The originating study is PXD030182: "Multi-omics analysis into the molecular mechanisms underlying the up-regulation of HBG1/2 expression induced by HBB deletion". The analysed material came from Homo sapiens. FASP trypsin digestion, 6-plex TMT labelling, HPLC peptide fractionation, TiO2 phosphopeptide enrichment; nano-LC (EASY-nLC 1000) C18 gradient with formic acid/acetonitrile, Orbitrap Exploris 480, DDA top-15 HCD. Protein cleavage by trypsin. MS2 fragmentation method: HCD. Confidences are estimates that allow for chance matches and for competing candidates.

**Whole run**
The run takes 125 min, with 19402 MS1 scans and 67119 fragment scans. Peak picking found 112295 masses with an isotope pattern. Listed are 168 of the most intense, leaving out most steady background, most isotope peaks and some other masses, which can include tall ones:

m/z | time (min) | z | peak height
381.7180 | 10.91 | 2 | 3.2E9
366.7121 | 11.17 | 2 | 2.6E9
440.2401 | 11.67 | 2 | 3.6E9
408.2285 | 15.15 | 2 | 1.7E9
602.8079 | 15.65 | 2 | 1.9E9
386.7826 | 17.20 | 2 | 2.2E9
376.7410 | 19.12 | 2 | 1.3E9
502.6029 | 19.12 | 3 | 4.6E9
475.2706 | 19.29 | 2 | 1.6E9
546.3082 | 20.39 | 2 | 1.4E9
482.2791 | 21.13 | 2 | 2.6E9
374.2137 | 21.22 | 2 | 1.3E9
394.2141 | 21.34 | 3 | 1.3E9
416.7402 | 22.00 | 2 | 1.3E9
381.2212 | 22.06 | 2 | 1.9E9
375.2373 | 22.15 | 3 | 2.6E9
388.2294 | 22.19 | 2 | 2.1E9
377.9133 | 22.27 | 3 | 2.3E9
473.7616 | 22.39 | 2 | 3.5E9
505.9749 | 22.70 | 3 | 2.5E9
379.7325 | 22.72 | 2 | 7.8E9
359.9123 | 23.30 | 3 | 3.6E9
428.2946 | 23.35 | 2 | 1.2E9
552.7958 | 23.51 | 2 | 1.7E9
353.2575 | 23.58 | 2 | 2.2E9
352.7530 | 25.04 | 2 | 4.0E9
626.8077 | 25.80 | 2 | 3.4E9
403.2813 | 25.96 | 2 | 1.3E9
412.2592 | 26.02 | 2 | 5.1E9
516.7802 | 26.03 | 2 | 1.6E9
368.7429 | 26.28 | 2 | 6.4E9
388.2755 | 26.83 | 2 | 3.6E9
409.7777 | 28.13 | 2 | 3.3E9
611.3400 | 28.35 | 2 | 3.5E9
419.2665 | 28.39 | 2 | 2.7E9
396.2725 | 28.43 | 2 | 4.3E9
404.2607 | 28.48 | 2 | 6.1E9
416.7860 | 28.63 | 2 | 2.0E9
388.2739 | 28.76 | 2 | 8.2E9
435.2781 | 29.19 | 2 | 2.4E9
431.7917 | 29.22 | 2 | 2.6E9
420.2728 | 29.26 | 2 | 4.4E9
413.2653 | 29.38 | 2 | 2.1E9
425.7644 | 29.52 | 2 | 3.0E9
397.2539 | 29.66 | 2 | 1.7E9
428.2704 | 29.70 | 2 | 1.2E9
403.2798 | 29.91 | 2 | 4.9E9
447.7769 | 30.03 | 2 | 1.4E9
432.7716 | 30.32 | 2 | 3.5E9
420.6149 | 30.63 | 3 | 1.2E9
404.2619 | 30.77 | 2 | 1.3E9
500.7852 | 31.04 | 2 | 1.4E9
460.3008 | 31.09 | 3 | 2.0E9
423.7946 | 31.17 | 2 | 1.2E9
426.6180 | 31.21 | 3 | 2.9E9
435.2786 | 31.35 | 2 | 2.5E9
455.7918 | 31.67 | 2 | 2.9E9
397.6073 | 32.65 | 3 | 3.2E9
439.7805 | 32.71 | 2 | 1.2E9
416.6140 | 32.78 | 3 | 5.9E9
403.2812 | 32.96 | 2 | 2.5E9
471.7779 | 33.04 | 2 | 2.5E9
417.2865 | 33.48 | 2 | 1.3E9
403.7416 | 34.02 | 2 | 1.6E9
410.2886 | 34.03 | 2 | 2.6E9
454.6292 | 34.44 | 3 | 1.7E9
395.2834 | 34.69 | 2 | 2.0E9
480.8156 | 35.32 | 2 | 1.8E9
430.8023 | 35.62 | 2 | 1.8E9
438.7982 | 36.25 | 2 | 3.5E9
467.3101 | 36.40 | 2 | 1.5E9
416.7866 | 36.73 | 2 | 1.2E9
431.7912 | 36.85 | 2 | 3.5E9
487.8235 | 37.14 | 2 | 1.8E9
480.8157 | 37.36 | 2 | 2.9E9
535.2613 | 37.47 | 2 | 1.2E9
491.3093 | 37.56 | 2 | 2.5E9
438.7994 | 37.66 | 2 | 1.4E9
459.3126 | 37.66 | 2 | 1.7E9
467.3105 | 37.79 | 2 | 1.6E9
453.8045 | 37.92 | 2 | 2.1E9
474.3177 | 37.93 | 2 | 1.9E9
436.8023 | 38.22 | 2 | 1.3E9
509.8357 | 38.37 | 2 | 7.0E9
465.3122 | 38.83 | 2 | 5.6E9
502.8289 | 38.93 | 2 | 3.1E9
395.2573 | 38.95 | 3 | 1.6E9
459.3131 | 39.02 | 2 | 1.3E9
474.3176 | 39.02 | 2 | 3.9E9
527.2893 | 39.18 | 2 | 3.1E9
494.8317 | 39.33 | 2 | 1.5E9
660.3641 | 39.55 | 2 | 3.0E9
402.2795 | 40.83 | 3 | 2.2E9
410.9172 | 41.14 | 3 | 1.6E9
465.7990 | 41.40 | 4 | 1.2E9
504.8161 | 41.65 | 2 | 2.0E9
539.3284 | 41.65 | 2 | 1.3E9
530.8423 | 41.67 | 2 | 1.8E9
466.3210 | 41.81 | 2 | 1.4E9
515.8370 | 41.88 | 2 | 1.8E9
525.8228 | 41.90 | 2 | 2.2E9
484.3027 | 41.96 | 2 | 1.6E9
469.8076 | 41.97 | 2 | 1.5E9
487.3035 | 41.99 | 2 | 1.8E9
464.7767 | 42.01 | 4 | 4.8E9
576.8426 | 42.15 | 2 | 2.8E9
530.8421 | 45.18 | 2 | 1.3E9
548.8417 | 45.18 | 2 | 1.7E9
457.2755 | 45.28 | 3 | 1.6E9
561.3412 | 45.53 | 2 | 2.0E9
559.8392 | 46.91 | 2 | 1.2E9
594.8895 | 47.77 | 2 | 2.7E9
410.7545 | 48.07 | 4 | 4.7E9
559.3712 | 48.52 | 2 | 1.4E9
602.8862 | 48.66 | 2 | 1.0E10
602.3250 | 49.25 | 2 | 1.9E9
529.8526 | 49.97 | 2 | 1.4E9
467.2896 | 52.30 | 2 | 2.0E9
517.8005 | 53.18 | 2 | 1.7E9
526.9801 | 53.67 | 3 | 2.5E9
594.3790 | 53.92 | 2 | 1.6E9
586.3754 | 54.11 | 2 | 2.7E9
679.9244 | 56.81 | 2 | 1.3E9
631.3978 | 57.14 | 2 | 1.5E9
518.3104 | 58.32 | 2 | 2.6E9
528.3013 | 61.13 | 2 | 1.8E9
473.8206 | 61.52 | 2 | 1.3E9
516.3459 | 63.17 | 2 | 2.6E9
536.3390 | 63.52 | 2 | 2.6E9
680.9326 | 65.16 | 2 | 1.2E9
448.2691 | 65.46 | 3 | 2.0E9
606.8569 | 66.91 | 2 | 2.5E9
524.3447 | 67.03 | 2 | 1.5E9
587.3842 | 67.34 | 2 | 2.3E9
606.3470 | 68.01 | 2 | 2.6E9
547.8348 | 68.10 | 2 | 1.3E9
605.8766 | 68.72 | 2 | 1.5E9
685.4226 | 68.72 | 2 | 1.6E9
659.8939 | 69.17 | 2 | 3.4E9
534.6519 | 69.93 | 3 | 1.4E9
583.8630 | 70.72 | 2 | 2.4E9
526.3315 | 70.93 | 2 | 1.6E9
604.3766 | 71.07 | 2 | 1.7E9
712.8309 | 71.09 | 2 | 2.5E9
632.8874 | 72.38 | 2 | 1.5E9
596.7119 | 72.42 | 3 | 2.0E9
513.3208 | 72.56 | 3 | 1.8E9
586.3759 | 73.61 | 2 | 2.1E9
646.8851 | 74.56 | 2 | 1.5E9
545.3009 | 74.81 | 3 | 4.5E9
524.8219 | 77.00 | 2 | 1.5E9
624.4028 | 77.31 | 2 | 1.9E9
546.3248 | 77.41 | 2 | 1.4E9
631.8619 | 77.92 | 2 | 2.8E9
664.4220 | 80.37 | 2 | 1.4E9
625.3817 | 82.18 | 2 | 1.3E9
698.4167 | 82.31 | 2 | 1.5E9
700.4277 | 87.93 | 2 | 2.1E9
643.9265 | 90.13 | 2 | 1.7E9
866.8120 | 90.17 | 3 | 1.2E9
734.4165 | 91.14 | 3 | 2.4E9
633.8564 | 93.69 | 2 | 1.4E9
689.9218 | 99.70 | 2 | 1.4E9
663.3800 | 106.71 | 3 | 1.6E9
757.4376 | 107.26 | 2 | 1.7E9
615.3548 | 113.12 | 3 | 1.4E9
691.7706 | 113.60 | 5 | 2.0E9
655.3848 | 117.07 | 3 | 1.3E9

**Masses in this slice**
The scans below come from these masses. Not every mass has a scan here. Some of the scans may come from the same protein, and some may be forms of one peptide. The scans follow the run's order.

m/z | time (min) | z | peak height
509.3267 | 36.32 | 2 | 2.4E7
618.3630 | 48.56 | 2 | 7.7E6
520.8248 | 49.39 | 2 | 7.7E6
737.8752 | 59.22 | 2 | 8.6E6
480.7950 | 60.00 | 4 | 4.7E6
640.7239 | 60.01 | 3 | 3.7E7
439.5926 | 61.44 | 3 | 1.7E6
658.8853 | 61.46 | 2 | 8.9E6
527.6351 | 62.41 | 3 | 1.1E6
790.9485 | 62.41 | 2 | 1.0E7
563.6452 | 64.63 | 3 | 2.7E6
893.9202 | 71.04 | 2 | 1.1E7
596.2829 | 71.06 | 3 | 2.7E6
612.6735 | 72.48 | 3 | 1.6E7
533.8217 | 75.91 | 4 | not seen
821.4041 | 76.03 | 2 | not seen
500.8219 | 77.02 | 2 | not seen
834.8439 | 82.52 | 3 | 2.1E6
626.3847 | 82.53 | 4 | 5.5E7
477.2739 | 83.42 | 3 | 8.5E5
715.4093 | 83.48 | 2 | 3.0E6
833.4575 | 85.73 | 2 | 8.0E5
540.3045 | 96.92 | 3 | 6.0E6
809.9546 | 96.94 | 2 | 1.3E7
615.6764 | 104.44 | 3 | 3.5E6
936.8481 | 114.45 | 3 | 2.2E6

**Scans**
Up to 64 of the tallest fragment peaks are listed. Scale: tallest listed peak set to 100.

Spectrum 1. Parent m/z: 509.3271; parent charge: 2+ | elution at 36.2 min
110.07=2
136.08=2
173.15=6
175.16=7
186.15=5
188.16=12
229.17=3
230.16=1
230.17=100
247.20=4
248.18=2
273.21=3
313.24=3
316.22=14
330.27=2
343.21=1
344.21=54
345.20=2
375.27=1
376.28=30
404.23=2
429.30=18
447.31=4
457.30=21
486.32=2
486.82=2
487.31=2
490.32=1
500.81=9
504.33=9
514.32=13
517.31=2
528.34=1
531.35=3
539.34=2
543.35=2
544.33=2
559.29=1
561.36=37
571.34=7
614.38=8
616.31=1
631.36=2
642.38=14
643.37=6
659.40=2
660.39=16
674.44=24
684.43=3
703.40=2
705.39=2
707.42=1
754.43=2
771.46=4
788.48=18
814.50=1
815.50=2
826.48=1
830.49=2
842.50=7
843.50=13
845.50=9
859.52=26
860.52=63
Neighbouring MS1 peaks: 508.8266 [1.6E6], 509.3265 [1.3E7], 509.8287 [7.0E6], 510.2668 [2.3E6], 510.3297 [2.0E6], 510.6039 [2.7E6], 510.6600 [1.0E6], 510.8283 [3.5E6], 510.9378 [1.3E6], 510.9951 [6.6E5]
Marked peaks:
376.28 → y(1)
447.31 → y(2)
504.33 → y(3)
561.36 → y(4)
457.30 → b(3)
514.32 → b(4)
571.34 → b(5)
642.38 → b(6)
486.32 → y(3)-H2O
487.31 → y(3)-NH3
543.35 → y(4)-H2O
544.33 → y(4)-NH3
429.30 → a(3)
614.38 → a(6)
500.81 → precursor-NH3++
230.17 → tag ion
Proposed peptide: [TMT6plex]-GAVGGAK[TMT6plex]
ID confidence: 0.85
Could also be: other 0.15
From: Isoform 4 of Ubiquitin carboxyl-terminal hydrolase 19 (USP19, O94966-4)

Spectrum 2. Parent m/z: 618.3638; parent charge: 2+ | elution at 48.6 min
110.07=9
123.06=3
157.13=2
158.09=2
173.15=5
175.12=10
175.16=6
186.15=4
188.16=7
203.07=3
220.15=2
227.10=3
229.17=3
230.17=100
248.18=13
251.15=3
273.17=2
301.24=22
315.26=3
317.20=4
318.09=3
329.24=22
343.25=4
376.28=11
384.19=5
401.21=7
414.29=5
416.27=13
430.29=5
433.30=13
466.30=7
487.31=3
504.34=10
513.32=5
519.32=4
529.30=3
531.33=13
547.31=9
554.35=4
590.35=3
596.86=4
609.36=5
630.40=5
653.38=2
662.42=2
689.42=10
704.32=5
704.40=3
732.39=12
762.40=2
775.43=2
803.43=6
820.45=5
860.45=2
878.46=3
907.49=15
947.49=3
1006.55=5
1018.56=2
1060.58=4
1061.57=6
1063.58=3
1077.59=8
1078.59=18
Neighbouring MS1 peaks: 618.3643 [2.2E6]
Marked peaks:
376.28 → y(1)
433.30 → y(2)
504.34 → y(3)
689.42 → y(5)
820.45 → y(6)
907.49 → y(7)
329.24 → b(1)
416.27 → b(2)
547.31 → b(3)
732.39 → b(5)
803.43 → b(6)
860.45 → b(7)
487.31 → y(3)-NH3
529.30 → b(3)-H2O
301.24 → a(1)
519.32 → a(3)
704.40 → a(5)
775.43 → a(6)
609.36 → precursor-H2O++
230.17 → tag ion
Proposed peptide: [TMT6plex]-VSMANAGK[TMT6plex]
ID confidence: 0.99
From: Peptidyl-prolyl cis-trans isomerase B (PPIB, P23284)

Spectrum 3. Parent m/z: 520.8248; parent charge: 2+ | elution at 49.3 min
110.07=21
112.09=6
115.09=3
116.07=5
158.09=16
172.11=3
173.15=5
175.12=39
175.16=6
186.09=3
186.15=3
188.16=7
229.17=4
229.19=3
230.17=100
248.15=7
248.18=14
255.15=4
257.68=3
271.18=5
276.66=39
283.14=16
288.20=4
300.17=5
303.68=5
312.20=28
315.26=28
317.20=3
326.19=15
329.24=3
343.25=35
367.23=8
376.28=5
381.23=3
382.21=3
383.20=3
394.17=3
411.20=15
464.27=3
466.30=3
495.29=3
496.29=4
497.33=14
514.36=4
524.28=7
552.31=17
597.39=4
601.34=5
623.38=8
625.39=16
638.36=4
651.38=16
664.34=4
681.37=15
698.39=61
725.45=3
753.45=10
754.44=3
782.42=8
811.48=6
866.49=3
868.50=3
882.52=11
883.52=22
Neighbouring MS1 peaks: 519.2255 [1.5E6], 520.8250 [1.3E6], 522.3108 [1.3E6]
Marked peaks:
175.12 → y(1)
288.20 → y(2)
601.34 → y(5)
698.39 → y(6)
343.25 → b(1)
497.33 → b(3)
625.39 → b(4)
753.45 → b(5)
158.09 → y(1)-NH3
271.18 → y(2)-NH3
681.37 → y(6)-NH3
315.26 → a(1)
597.39 → a(4)
725.45 → a(5)
283.14 → int. PGQ
411.20 → int. PGQQ
524.28 → int. PGQQL
112.09 → imm. R-NH3
230.17 → tag ion
Proposed peptide: [TMT6plex]-LPGQQLR
ID confidence: 0.98
From: Sorting nexin-17 (SNX17, Q15036)

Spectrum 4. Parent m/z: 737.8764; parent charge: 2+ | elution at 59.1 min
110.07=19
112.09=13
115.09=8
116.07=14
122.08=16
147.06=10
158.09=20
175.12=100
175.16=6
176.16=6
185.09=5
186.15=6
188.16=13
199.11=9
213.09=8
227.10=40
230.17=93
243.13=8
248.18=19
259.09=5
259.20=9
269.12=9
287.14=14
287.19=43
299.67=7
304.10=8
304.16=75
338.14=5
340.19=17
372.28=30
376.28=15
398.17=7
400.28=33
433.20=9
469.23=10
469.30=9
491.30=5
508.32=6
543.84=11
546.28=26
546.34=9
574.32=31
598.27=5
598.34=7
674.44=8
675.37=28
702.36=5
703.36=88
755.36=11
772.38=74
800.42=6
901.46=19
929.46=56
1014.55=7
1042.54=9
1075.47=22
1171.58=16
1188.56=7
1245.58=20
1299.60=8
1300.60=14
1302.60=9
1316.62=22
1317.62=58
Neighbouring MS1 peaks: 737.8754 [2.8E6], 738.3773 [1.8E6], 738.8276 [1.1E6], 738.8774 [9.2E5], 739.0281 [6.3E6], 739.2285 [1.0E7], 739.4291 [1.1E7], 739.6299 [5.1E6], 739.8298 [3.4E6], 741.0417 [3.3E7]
Marked peaks:
175.12 → y(1)
304.16 → y(2)
433.20 → y(3)
546.28 → y(4)
772.38 → y(6)
1075.47 → y(8)
1188.56 → y(9)
287.19 → b(1)
400.28 → b(2)
574.32 → b(3)
703.36 → b(4)
800.42 → b(5)
929.46 → b(6)
1042.54 → b(7)
1171.58 → b(8)
158.09 → y(1)-NH3
287.14 → y(2)-NH3
755.36 → y(6)-NH3
259.20 → a(1)
372.28 → a(2)
675.37 → a(4)
901.46 → a(6)
1014.55 → a(7)
199.11 → int. EP-CO
227.10 → int. EP
243.13 → int. EL
259.09 → int. EE
304.10 → int. C[+71.0371]E
340.19 → int. PEL
469.23 → int. EPEL
598.27 → int. PELEE
112.09 → imm. R-NH3
230.17 → tag ion
Proposed peptide: [+229.1629]-GIC[+71.0371]EPELEER
ID confidence: 0.90
From: NEDD4-binding protein 1 (N4BP1, O75113)

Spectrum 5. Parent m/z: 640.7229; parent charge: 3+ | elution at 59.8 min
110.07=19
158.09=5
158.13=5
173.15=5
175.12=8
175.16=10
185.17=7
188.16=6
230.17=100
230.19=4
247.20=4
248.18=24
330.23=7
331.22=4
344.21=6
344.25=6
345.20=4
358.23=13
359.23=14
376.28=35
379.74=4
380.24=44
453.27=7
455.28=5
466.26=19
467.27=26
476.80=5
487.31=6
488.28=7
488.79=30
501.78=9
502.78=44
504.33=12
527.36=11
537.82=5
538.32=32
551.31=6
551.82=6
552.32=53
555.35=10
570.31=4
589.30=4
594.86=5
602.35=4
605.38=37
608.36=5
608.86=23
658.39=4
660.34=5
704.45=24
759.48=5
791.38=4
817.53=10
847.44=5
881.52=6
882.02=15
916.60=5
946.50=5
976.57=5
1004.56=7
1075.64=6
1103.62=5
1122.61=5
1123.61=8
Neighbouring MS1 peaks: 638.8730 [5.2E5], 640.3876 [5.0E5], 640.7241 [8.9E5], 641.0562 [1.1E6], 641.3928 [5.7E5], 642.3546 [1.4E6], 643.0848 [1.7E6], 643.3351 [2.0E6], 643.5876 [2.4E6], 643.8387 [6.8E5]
Marked peaks:
376.28 → y(1)
504.33 → y(2)
605.38 → y(3)
704.45 → y(4)
817.53 → y(5)
916.60 → y(6)
759.48 → b(3)
380.24 → b(3)++
467.27 → b(4)++
1004.56 → b(5)
502.78 → b(5)++
1103.62 → b(6)
552.32 → b(6)++
608.86 → b(7)++
658.39 → b(8)++
487.31 → y(2)-NH3
344.21 → y(4)-NH3++
976.57 → a(5)
1075.64 → a(6)
230.17 → tag ion
Proposed peptide: [+229.1629]-GK[+229.1629]DC[+71.0371]AVIVTQK[+229.1629]
ID confidence: 0.90
From: Proteasome subunit alpha type-6 (PSMA6, P60900)

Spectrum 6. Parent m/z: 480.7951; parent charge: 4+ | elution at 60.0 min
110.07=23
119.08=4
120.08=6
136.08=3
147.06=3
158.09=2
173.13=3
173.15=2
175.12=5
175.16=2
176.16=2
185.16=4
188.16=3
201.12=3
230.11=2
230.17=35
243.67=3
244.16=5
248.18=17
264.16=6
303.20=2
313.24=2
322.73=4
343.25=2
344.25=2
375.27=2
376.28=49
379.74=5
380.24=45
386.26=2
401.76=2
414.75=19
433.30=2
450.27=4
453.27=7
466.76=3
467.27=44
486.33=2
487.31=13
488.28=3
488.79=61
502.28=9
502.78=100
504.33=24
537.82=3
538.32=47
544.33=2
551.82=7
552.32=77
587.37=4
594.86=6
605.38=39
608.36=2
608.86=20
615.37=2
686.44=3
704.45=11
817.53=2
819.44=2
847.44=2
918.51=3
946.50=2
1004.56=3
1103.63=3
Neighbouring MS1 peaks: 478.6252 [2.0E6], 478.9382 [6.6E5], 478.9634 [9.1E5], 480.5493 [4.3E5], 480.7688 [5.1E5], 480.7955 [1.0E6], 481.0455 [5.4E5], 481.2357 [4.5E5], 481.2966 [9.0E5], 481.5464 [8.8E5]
Same neutral mass as scan 5, in a different charge state and at about the same time. Shared peaks include that scan's b(6), b(6)++, b(7)++, y(1), y(2), y(3), y(4) and y(5).
Marked peaks:
376.28 → y(1)
504.33 → y(2)
605.38 → y(3)
303.20 → y(3)++
704.45 → y(4)
817.53 → y(5)
322.73 → b(2)++
380.24 → b(3)++
467.27 → b(4)++
1004.56 → b(5)
502.78 → b(5)++
1103.63 → b(6)
552.32 → b(6)++
608.86 → b(7)++
486.33 → y(2)-H2O
487.31 → y(2)-NH3
244.16 → y(2)-NH3++
587.37 → y(3)-H2O
686.44 → y(4)-H2O
173.13 → int. VT-CO
201.12 → int. VT
230.11 → int. TQ
230.17 → tag ion
Proposed peptide: [+229.1629]-GK[+229.1629]DC[+71.0371]AVIVTQK[+229.1629]
ID confidence: 0.90
From: Proteasome subunit alpha type-6 (PSMA6, P60900)

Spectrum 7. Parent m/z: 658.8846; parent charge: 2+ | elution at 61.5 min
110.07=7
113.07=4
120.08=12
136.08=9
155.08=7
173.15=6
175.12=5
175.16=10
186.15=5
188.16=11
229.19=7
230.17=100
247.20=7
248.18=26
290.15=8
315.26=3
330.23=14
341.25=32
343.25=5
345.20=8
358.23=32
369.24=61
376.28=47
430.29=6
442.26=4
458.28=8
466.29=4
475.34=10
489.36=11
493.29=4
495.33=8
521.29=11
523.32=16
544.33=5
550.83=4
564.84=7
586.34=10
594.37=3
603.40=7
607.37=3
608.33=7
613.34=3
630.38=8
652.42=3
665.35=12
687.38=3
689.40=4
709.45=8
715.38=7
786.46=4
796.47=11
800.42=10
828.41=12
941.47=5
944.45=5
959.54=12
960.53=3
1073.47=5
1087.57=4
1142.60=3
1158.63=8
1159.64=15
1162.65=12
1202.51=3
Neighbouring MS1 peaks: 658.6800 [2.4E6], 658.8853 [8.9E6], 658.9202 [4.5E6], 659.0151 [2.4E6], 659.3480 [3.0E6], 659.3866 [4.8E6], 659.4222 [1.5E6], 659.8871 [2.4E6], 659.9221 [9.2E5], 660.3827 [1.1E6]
Marked peaks:
376.28 → y(1)
489.36 → y(2)
652.42 → y(3)
709.45 → y(4)
796.47 → y(5)
959.54 → y(6)
358.23 → b(1)
521.29 → b(2)
608.33 → b(3)
665.35 → b(4)
828.41 → b(5)
330.23 → a(1)
493.29 → a(2)
800.42 → a(5)
136.08 → imm. Y
230.17 → tag ion
Proposed peptide: [TMT6plex]-QYSGYLK[TMT6plex]
ID confidence: 0.99
From: Lysosomal protective protein (CTSA, P10619)
Probably co-isolated: [TMT6plex]-DIQENDEEAVQVK[TMT6plex], 3+, precursor 659.02. Ions: b(2) 458.28, y(2) 475.34, b(3) 586.34, y(3) 603.40, b(4) 715.38, b(6) 944.45

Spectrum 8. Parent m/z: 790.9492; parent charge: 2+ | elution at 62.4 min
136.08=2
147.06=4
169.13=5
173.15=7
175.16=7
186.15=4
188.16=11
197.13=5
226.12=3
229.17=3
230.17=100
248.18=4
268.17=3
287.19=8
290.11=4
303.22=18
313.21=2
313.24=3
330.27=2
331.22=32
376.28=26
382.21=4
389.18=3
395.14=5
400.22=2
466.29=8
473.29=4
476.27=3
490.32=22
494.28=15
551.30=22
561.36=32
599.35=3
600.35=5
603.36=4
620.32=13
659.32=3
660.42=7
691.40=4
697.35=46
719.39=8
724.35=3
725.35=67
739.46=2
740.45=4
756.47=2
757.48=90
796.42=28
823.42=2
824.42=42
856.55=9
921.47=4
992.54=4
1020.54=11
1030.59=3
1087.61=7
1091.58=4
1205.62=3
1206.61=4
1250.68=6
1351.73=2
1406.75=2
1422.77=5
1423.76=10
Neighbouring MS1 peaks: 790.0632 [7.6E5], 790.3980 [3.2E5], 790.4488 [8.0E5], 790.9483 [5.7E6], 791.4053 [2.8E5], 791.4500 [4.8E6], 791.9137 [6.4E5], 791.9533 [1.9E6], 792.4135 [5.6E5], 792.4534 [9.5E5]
Marked peaks:
376.28 → y(1)
490.32 → y(2)
561.36 → y(3)
660.42 → y(4)
757.48 → y(5)
856.55 → y(6)
1030.59 → y(7)
1087.61 → y(8)
1250.68 → y(9)
331.22 → b(1)
494.28 → b(2)
551.30 → b(3)
725.35 → b(4)
824.42 → b(5)
921.47 → b(6)
1020.54 → b(7)
1091.58 → b(8)
1205.62 → b(9)
473.29 → y(2)-NH3
740.45 → y(5)-NH3
476.27 → b(2)-H2O
303.22 → a(1)
466.29 → a(2)
697.35 → a(4)
796.42 → a(5)
992.54 → a(7)
169.13 → int. VP-CO
197.13 → int. VP
268.17 → int. PVA
382.21 → int. PVAN
395.14 → int. YGC[+71.0371]
136.08 → imm. Y
230.17 → tag ion
Proposed peptide: [+229.1629]-TYGC[+71.0371]VPVANK[+229.1629]
ID confidence: 0.90
From: Sperm-associated antigen 7 (SPAG7, O75391)

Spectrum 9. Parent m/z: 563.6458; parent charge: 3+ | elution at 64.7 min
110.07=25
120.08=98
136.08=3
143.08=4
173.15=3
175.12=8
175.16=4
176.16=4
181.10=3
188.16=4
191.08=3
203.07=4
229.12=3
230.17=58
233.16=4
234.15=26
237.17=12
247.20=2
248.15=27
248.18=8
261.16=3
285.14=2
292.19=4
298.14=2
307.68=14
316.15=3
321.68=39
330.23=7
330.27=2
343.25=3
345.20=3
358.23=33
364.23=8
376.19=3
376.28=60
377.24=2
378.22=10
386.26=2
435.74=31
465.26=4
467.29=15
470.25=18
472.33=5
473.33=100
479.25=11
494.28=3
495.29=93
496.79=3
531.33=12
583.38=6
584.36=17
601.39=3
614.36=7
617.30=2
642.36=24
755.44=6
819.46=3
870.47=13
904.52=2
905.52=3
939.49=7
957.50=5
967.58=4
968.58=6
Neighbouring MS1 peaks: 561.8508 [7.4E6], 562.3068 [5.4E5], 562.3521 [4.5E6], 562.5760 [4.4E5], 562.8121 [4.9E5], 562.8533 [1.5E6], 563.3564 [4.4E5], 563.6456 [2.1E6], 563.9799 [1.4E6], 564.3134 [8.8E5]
Marked peaks:
376.28 → y(1)
473.33 → y(2)
237.17 → y(2)++
601.39 → y(3)
819.46 → y(5)
358.23 → b(1)
495.29 → b(2)
248.15 → b(2)++
642.36 → b(3)
321.68 → b(3)++
755.44 → b(4)
378.22 → b(4)++
870.47 → b(5)
435.74 → b(5)++
957.50 → b(6)
479.25 → b(6)++
583.38 → y(3)-H2O
584.36 → y(3)-NH3
939.49 → b(6)-H2O
470.25 → b(6)-H2O++
330.23 → a(1)
467.29 → a(2)
614.36 → a(3)
203.07 → int. DS
229.12 → int. LD
233.16 → int. FL-CO
261.16 → int. FL
285.14 → int. HF
298.14 → int. LDS-H2O
316.15 → int. LDS
376.19 → int. FLD
110.07 → imm. H
120.08 → imm. F
230.17 → tag ion
Proposed peptide: [TMT6plex]-QHFLDSMQPK[TMT6plex]
ID confidence: 0.99
From: Exonuclease 3'-5' domain-containing protein 2 (EXD2, Q9NVH0)

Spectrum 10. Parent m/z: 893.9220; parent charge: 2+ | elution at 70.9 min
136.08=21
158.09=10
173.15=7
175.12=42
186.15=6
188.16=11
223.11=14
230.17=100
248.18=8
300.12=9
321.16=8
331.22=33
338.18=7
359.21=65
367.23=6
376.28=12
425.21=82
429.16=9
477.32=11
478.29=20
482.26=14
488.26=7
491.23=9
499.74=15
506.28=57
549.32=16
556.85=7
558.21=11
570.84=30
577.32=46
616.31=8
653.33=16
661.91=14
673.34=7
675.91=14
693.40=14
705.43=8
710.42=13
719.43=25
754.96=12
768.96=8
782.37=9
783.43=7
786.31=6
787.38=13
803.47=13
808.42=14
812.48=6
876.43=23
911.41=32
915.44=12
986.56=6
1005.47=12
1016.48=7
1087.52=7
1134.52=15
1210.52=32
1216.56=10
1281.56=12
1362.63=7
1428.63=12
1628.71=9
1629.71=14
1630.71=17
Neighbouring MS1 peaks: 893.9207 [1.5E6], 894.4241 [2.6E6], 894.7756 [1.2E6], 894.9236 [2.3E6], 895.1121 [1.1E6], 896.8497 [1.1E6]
Marked peaks:
175.12 → y(1)
338.18 → y(2)
425.21 → y(3)
653.33 → y(5)
782.37 → y(6)
911.41 → y(7)
1210.52 → y(10)
1281.56 → y(11)
1428.63 → y(12)
359.21 → b(1)
506.28 → b(2)
577.32 → b(3)
876.43 → b(6)
1005.47 → b(7)
1134.52 → b(8)
1362.63 → b(10)
158.09 → y(1)-NH3
321.16 → y(2)-NH3
331.22 → a(1)
478.29 → a(2)
549.32 → a(3)
300.12 → int. PSD
429.16 → int. PSDE
558.21 → int. PSDEE
136.08 → imm. Y
230.17 → tag ion
Proposed peptide: [TMT6plex]-EFAPSDEELDSYR
ID confidence: 0.99
From: Sperm-associated antigen 7 (SPAG7, O75391)

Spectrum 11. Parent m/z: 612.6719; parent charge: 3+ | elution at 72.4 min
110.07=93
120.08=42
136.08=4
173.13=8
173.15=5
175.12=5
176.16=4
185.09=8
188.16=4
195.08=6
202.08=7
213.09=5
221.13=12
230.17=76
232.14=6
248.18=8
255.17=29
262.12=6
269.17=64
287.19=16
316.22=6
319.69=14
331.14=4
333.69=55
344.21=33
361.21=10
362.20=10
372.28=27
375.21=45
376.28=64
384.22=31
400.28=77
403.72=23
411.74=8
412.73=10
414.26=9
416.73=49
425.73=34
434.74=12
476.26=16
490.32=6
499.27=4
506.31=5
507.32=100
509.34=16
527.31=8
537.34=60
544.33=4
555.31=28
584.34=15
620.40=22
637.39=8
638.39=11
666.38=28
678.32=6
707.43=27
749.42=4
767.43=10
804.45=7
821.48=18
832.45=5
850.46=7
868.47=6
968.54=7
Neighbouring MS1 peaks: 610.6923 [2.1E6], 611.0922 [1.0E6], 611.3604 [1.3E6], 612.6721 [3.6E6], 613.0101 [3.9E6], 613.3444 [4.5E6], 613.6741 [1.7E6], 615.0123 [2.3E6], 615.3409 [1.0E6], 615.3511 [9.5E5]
Marked peaks: no assignments
Proposed peptide: unknown

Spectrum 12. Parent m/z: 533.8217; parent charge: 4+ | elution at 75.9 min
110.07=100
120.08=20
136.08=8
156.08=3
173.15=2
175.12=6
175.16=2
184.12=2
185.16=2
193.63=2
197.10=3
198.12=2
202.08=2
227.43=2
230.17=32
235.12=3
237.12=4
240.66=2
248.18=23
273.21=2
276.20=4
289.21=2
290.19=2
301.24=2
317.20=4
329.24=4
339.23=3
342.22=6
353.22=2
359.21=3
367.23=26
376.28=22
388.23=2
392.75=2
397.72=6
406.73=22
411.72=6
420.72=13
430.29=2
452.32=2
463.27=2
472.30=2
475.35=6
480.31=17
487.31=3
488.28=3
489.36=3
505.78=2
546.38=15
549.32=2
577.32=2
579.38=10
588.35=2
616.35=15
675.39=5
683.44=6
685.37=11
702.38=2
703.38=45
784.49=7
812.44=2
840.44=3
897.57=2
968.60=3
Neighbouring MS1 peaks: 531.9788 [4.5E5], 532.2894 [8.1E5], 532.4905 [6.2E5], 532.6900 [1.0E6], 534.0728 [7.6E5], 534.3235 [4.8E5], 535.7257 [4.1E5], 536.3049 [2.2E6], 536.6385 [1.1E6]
Marked peaks:
376.28 → y(1)
489.36 → y(2)
546.38 → y(3)
683.44 → y(4)
342.22 → y(4)++
784.49 → y(5)
392.75 → y(5)++
897.57 → y(6)
968.60 → y(7)
367.23 → b(1)
184.12 → b(1)++
480.31 → b(2)
240.66 → b(2)++
579.38 → b(3)
290.19 → b(3)++
339.23 → a(1)
452.32 → a(2)
202.08 → int. SN
110.07 → imm. H
230.17 → tag ion
Proposed peptide: [TMT6plex]-HIVIDGSNVAITHGLK[TMT6plex]
ID confidence: 0.99
From: NEDD4-binding protein 1 (N4BP1, O75113)

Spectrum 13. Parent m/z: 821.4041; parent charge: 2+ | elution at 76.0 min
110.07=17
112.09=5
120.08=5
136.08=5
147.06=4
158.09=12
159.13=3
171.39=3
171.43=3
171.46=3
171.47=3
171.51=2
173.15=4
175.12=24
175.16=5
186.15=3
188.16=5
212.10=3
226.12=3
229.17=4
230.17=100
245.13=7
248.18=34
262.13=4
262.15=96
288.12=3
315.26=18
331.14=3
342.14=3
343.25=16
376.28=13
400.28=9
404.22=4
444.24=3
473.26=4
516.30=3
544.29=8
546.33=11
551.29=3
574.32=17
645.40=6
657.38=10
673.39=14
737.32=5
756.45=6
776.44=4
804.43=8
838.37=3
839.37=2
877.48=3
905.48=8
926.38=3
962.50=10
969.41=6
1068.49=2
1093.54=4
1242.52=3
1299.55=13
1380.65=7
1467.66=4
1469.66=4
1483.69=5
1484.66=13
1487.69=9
Marked peaks:
175.12 → y(1)
262.15 → y(2)
737.32 → y(7)
838.37 → y(8)
969.41 → y(9)
1068.49 → y(10)
1242.52 → y(11)
1299.55 → y(12)
343.25 → b(1)
400.28 → b(2)
574.32 → b(3)
673.39 → b(4)
804.43 → b(5)
905.48 → b(6)
962.50 → b(7)
1093.54 → b(8)
1380.65 → b(11)
158.09 → y(1)-NH3
245.13 → y(2)-NH3
315.26 → a(1)
546.33 → a(3)
645.40 → a(4)
776.44 → a(5)
877.48 → a(6)
288.12 → int. TAD
331.14 → int. GC[+71.0371]V
112.09 → imm. R-NH3
230.17 → tag ion
Proposed peptide: [+229.1629]-IGC[+71.0371]VMTGMTADSR
ID confidence: 0.90
From: Proteasome subunit alpha type-6 (PSMA6, P60900)

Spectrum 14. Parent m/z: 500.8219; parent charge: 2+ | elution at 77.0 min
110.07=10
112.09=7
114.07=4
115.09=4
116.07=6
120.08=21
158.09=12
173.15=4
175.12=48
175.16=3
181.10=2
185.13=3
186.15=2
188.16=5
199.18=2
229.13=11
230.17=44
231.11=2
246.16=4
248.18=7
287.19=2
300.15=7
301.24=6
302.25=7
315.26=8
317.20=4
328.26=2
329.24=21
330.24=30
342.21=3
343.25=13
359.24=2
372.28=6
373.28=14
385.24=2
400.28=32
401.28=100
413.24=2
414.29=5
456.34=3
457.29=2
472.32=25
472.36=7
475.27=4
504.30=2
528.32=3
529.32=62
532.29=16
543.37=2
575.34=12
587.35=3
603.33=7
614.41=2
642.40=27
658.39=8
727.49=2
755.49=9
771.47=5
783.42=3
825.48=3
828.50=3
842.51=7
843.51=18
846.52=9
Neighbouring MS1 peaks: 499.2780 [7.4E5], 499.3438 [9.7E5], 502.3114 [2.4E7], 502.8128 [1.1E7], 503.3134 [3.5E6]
Marked peaks:
175.12 → y(1)
246.16 → y(2)
359.24 → y(3)
472.32 → y(4)
587.35 → y(5)
658.39 → y(6)
343.25 → b(1)
414.29 → b(2)
529.32 → b(3)
642.40 → b(4)
755.49 → b(5)
158.09 → y(1)-NH3
229.13 → y(2)-NH3
342.21 → y(3)-NH3
315.26 → a(1)
614.41 → a(4)
300.15 → int. ADI
413.24 → int. ADII
112.09 → imm. R-NH3
230.17 → tag ion
Proposed peptide: [TMT6plex]-LADIIAR
ID confidence: 0.45
Could also be: [TMT6plex]-LADLLAR 0.45
Leucine and isoleucine cannot be told apart here.
From: Protein NYNRIN (NYNRIN, Q9P2P1) (or a close relative)

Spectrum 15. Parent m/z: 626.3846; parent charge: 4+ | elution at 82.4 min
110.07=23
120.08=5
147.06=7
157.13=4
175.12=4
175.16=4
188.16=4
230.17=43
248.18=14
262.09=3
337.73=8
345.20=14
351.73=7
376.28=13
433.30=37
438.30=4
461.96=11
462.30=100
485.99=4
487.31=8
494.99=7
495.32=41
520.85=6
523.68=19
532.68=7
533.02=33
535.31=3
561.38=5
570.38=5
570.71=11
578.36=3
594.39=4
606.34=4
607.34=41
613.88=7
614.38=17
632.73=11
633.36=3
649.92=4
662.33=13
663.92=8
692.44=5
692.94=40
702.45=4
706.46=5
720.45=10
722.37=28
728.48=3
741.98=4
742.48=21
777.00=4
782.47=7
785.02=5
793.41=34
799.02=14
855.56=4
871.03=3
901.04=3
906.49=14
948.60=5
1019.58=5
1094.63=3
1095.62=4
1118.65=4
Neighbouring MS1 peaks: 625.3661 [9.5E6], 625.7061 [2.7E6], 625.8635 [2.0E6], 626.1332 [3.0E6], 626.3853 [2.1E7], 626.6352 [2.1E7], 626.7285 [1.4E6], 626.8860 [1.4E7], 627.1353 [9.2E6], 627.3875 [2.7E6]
Marked peaks:
376.28 → y(1)
433.30 → y(2)
607.34 → y(3)
722.37 → y(4)
793.41 → y(5)
906.49 → y(6)
1019.58 → y(7)
1118.65 → y(8)
901.04 → y(12)++
345.20 → b(1)
702.45 → b(2)
351.73 → b(2)++
692.94 → b(6)++
462.30 → b(6)+++
742.48 → b(7)++
495.32 → b(7)+++
799.02 → b(8)++
533.02 → b(8)+++
855.56 → b(9)++
570.71 → b(9)+++
594.39 → b(10)+++
948.60 → b(11)++
632.73 → b(11)+++
230.17 → tag ion
Proposed peptide: [+229.1629]-DK[+229.1629]PLK[+229.1629]DVIIADC[+71.0371]GK[+229.1629]
ID confidence: 0.90
From: Peptidyl-prolyl cis-trans isomerase B (PPIB, P23284)

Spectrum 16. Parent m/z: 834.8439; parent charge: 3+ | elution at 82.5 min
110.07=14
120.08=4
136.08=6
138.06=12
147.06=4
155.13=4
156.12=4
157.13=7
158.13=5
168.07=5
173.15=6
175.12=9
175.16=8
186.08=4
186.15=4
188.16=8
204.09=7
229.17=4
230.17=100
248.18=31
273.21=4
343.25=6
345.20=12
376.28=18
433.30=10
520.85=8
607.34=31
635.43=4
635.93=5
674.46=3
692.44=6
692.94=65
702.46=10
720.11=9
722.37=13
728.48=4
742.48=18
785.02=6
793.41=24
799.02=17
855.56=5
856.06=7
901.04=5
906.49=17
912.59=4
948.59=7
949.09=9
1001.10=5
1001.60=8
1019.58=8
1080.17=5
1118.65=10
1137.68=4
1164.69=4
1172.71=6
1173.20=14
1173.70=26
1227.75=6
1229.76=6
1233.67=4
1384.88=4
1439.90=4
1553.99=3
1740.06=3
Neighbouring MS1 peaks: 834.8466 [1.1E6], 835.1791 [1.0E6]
Same neutral mass as scan 15, in a different charge state and at about the same time. Recurring here: that scan's y(2), y(3), y(4), y(5), y(6), y(7), y(8) and y(12)++.
Marked peaks:
376.28 → y(1)
433.30 → y(2)
607.34 → y(3)
722.37 → y(4)
793.41 → y(5)
906.49 → y(6)
1019.58 → y(7)
1118.65 → y(8)
1233.67 → y(9)
901.04 → y(12)++
720.11 → y(13)+++
345.20 → b(1)
702.46 → b(2)
912.59 → b(4)
635.43 → b(5)++
1384.88 → b(6)
692.94 → b(6)++
742.48 → b(7)++
799.02 → b(8)++
855.56 → b(9)++
948.59 → b(11)++
674.46 → a(2)
230.17 → tag ion
635.93 → b(5)++ 13C
856.06 → b(9)++ 13C
949.09 → b(11)++ 13C
Proposed peptide: [+229.1629]-DK[+229.1629]PLK[+229.1629]DVIIADC[+71.0371]GK[+229.1629]
ID confidence: 0.90
From: Peptidyl-prolyl cis-trans isomerase B (PPIB, P23284)

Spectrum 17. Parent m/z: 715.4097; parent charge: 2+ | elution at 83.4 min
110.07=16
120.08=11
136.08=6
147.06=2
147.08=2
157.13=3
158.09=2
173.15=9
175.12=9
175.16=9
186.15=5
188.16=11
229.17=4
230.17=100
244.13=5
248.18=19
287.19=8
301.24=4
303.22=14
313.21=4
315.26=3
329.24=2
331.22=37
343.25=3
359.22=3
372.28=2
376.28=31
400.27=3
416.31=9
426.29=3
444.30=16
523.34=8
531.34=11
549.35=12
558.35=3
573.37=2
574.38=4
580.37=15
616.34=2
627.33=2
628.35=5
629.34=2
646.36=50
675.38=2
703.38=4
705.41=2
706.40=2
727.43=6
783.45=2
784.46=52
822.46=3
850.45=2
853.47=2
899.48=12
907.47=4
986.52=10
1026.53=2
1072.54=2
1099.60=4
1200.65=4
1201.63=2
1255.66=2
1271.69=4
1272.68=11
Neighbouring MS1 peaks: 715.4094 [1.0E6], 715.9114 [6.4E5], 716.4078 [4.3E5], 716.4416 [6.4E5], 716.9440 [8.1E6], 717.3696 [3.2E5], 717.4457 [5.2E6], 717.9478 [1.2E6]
Marked peaks:
376.28 → y(1)
523.34 → y(2)
580.37 → y(3)
986.52 → y(6)
1099.60 → y(7)
331.22 → b(1)
444.30 → b(2)
850.45 → b(5)
907.47 → b(6)
426.29 → b(2)-H2O
303.22 → a(1)
416.31 → a(2)
822.46 → a(5)
706.40 → precursor-H2O++
120.08 → imm. F
136.08 → imm. Y
230.17 → tag ion
Proposed peptide: [TMT6plex]-TLQYDGFK[TMT6plex]
ID confidence: 0.95
From: Uncharacterized protein C21orf140 (C21orf140, B9A014)

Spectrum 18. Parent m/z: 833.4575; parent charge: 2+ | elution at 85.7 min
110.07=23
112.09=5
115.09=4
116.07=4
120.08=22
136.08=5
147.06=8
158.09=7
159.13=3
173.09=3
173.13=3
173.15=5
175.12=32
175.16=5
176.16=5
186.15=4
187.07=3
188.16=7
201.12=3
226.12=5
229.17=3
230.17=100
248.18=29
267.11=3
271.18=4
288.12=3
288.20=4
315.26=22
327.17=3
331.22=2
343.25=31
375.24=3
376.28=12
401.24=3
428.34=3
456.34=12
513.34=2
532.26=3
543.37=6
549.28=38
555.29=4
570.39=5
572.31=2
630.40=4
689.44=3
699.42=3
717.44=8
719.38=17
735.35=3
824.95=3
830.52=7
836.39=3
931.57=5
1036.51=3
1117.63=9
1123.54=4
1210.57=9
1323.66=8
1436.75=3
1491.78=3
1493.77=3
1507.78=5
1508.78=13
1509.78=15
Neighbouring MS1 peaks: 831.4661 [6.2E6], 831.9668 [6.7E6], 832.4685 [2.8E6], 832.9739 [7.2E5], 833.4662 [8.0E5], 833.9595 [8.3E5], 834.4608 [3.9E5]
Marked peaks:
175.12 → y(1)
288.20 → y(2)
375.24 → y(3)
549.28 → y(4)
735.35 → y(6)
836.39 → y(7)
1036.51 → y(9)
1123.54 → y(10)
1210.57 → y(11)
1323.66 → y(12)
343.25 → b(1)
456.34 → b(2)
543.37 → b(3)
630.40 → b(4)
717.44 → b(5)
830.52 → b(6)
931.57 → b(7)
1117.63 → b(9)
158.09 → y(1)-NH3
271.18 → y(2)-NH3
532.26 → y(4)-NH3
699.42 → b(5)-H2O
315.26 → a(1)
428.34 → a(2)
689.44 → a(5)
173.09 → int. TA
173.13 → int. LS-CO
187.07 → int. AD
201.12 → int. LS
288.12 → int. TAD
112.09 → imm. R-NH3
230.17 → tag ion
Proposed peptide: [+229.1629]-LLSSSLTADC[+71.0371]SLR
ID confidence: 0.90
From: N-alpha-acetyltransferase 30 (NAA30, Q147X3)

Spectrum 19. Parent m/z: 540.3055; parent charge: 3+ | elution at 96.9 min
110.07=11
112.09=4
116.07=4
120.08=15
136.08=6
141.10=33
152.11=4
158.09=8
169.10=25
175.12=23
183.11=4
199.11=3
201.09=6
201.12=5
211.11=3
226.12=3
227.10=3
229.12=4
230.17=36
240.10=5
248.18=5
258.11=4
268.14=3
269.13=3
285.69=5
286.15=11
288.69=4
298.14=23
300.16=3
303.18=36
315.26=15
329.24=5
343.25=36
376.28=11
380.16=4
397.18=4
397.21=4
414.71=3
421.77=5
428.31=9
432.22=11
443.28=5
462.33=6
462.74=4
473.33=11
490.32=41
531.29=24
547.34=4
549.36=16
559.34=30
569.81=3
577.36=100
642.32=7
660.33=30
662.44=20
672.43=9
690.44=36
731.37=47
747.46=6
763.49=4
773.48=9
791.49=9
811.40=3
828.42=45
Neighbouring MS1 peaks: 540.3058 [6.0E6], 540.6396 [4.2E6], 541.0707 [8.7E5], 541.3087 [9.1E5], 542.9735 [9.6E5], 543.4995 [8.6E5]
Marked peaks:
175.12 → y(1)
303.18 → y(2)
432.22 → y(3)
531.29 → y(4)
660.33 → y(5)
731.37 → y(6)
828.42 → y(7)
414.71 → y(7)++
343.25 → b(1)
490.32 → b(2)
577.36 → b(3)
690.44 → b(4)
791.49 → b(5)
158.09 → y(1)-NH3
286.15 → y(2)-NH3
642.32 → y(5)-H2O
811.40 → y(7)-NH3
559.34 → b(3)-H2O
672.43 → b(4)-H2O
773.48 → b(5)-H2O
315.26 → a(1)
462.33 → a(2)
549.36 → a(3)
662.44 → a(4)
763.49 → a(5)
141.10 → int. PA-CO
169.10 → int. PA
183.11 → int. SL-H2O
199.11 → int. TP
201.09 → int. AE
201.12 → int. SL
211.11 → int. EV-H2O
229.12 → int. EV
240.10 → int. EQ-H2O
258.11 → int. EQ
298.14 → int. PAE
300.16 → int. AEV
397.21 → int. PAEV
112.09 → imm. R-NH3
120.08 → imm. F
230.17 → tag ion
Proposed peptide: [TMT6plex]-LFSLTPAEVEQR
ID confidence: 0.99
From: Sorting nexin-17 (SNX17, Q15036)

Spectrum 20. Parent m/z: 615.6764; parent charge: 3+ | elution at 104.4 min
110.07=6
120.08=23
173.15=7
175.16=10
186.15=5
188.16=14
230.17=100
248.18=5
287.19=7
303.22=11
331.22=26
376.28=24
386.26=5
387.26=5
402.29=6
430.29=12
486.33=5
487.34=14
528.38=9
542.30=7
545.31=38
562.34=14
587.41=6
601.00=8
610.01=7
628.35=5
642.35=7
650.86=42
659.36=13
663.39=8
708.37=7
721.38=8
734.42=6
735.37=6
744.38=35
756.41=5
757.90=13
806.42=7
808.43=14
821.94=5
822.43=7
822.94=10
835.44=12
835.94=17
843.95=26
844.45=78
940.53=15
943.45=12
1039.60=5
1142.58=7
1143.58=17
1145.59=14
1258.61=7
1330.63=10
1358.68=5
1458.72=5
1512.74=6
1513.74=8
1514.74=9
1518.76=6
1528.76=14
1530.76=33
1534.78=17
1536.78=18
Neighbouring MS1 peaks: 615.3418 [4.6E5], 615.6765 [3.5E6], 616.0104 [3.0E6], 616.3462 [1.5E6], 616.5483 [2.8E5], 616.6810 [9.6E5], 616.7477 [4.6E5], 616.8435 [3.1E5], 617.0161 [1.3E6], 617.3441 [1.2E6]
Marked peaks: no assignments
Proposed peptide: unknown

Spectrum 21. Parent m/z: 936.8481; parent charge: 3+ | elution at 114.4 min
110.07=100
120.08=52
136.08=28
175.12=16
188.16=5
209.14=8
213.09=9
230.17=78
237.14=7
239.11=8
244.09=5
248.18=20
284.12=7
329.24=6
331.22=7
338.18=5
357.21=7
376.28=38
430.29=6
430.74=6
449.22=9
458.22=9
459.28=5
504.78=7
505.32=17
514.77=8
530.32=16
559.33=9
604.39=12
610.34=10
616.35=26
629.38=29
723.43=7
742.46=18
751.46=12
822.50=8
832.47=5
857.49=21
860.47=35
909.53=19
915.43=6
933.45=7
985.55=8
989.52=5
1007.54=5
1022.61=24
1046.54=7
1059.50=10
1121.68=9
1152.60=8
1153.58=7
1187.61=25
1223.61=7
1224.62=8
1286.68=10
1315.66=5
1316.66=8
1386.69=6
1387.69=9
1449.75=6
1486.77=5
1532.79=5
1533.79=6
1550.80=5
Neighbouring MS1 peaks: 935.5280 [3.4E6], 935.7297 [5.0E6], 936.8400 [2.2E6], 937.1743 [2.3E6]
Marked peaks:
376.28 → y(1)
505.32 → y(2)
604.39 → y(3)
751.46 → y(4)
822.50 → y(5)
909.53 → y(6)
1022.61 → y(7)
1121.68 → y(8)
331.22 → b(1)
459.28 → b(2)
530.32 → b(3)
629.38 → b(4)
742.46 → b(5)
857.49 → b(6)
985.55 → b(7)
1187.61 → b(9)
1286.68 → b(10)
1449.75 → b(11)
1550.80 → b(12)
1532.79 → b(12)-H2O
209.14 → int. HV-CO
237.14 → int. HV
239.11 → int. TH
244.09 → int. DQ
338.18 → int. THV
110.07 → imm. H
120.08 → imm. F
136.08 → imm. Y
230.17 → tag ion
1533.79 → b(12)-H2O 13C
Proposed peptide: [TMT6plex]-TQAVLDQSDVYTHVLSAFVEK[TMT6plex]
ID confidence: 0.99
From: Regulator of MON1-CCZ1 complex (RMC1, Q96DM3)

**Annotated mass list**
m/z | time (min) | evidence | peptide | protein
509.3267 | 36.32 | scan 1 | [TMT6plex]-GAVGGAK[TMT6plex] | USP19
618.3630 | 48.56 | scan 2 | [TMT6plex]-VSMANAGK[TMT6plex] | PPIB
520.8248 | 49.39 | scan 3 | [TMT6plex]-LPGQQLR | SNX17
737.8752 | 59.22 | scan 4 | [+229.1629]-GIC[+71.0371]EPELEER | N4BP1
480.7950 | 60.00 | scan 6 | [+229.1629]-GK[+229.1629]DC[+71.0371]AVIVTQK[+229.1629] | PSMA6
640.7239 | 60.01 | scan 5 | [+229.1629]-GK[+229.1629]DC[+71.0371]AVIVTQK[+229.1629] | PSMA6
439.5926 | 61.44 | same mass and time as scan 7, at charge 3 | [TMT6plex]-QYSGYLK[TMT6plex] | CTSA
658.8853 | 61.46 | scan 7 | [TMT6plex]-QYSGYLK[TMT6plex] | CTSA
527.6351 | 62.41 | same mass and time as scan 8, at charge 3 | [+229.1629]-TYGC[+71.0371]VPVANK[+229.1629] | SPAG7
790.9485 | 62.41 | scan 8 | [+229.1629]-TYGC[+71.0371]VPVANK[+229.1629] | SPAG7
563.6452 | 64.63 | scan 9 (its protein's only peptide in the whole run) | [TMT6plex]-QHFLDSMQPK[TMT6plex] | EXD2 (rests on one peptide)
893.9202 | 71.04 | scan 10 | [TMT6plex]-EFAPSDEELDSYR | SPAG7
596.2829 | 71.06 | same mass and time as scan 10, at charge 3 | [TMT6plex]-EFAPSDEELDSYR | SPAG7
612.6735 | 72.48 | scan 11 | unknown | -
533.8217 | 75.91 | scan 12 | [TMT6plex]-HIVIDGSNVAITHGLK[TMT6plex] | N4BP1
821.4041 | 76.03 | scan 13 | [+229.1629]-IGC[+71.0371]VMTGMTADSR | PSMA6
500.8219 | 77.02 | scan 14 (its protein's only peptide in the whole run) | [TMT6plex]-LADIIAR (I or L uncertain) | NYNRIN (or a close relative) (rests on one peptide)
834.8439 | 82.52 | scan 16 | [+229.1629]-DK[+229.1629]PLK[+229.1629]DVIIADC[+71.0371]GK[+229.1629] | PPIB
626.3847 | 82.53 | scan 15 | [+229.1629]-DK[+229.1629]PLK[+229.1629]DVIIADC[+71.0371]GK[+229.1629] | PPIB
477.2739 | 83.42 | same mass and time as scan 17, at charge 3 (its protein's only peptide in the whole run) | [TMT6plex]-TLQYDGFK[TMT6plex] | C21orf140 (rests on one peptide)
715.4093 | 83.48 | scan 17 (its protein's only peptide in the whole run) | [TMT6plex]-TLQYDGFK[TMT6plex] | C21orf140 (rests on one peptide)
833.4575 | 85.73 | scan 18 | [+229.1629]-LLSSSLTADC[+71.0371]SLR | NAA30
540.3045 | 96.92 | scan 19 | [TMT6plex]-LFSLTPAEVEQR | SNX17
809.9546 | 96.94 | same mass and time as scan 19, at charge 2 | [TMT6plex]-LFSLTPAEVEQR | SNX17
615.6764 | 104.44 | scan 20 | unknown | -
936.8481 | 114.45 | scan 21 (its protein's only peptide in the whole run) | [TMT6plex]-TQAVLDQSDVYTHVLSAFVEK[TMT6plex] | RMC1 (rests on one peptide)

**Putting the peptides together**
- Scans 2, 15 and 16: 2 peptides of Peptidyl-prolyl cis-trans isomerase B (PPIB, P23284). These scans cover residues 138-145 and 191-204 of its 216 residues.
- Scans 3 and 19: 2 peptides of Sorting nexin-17 (SNX17, Q15036). These scans cover residues 64-75 and 303-309 of its 470 residues.
- Scans 4 and 12: 2 peptides of NEDD4-binding protein 1 (N4BP1, O75113). These scans cover residues 71-80 and 619-634 of its 896 residues.
- Scans 5, 6 and 13: 2 peptides of Proteasome subunit alpha type-6 (PSMA6, P60900). These scans cover residues 44-54 and 76-88 of its 246 residues.
- Scans 8 and 10: 2 peptides of Sperm-associated antigen 7 (SPAG7, O75391). These scans cover residues 110-122 and 188-197 of its 227 residues.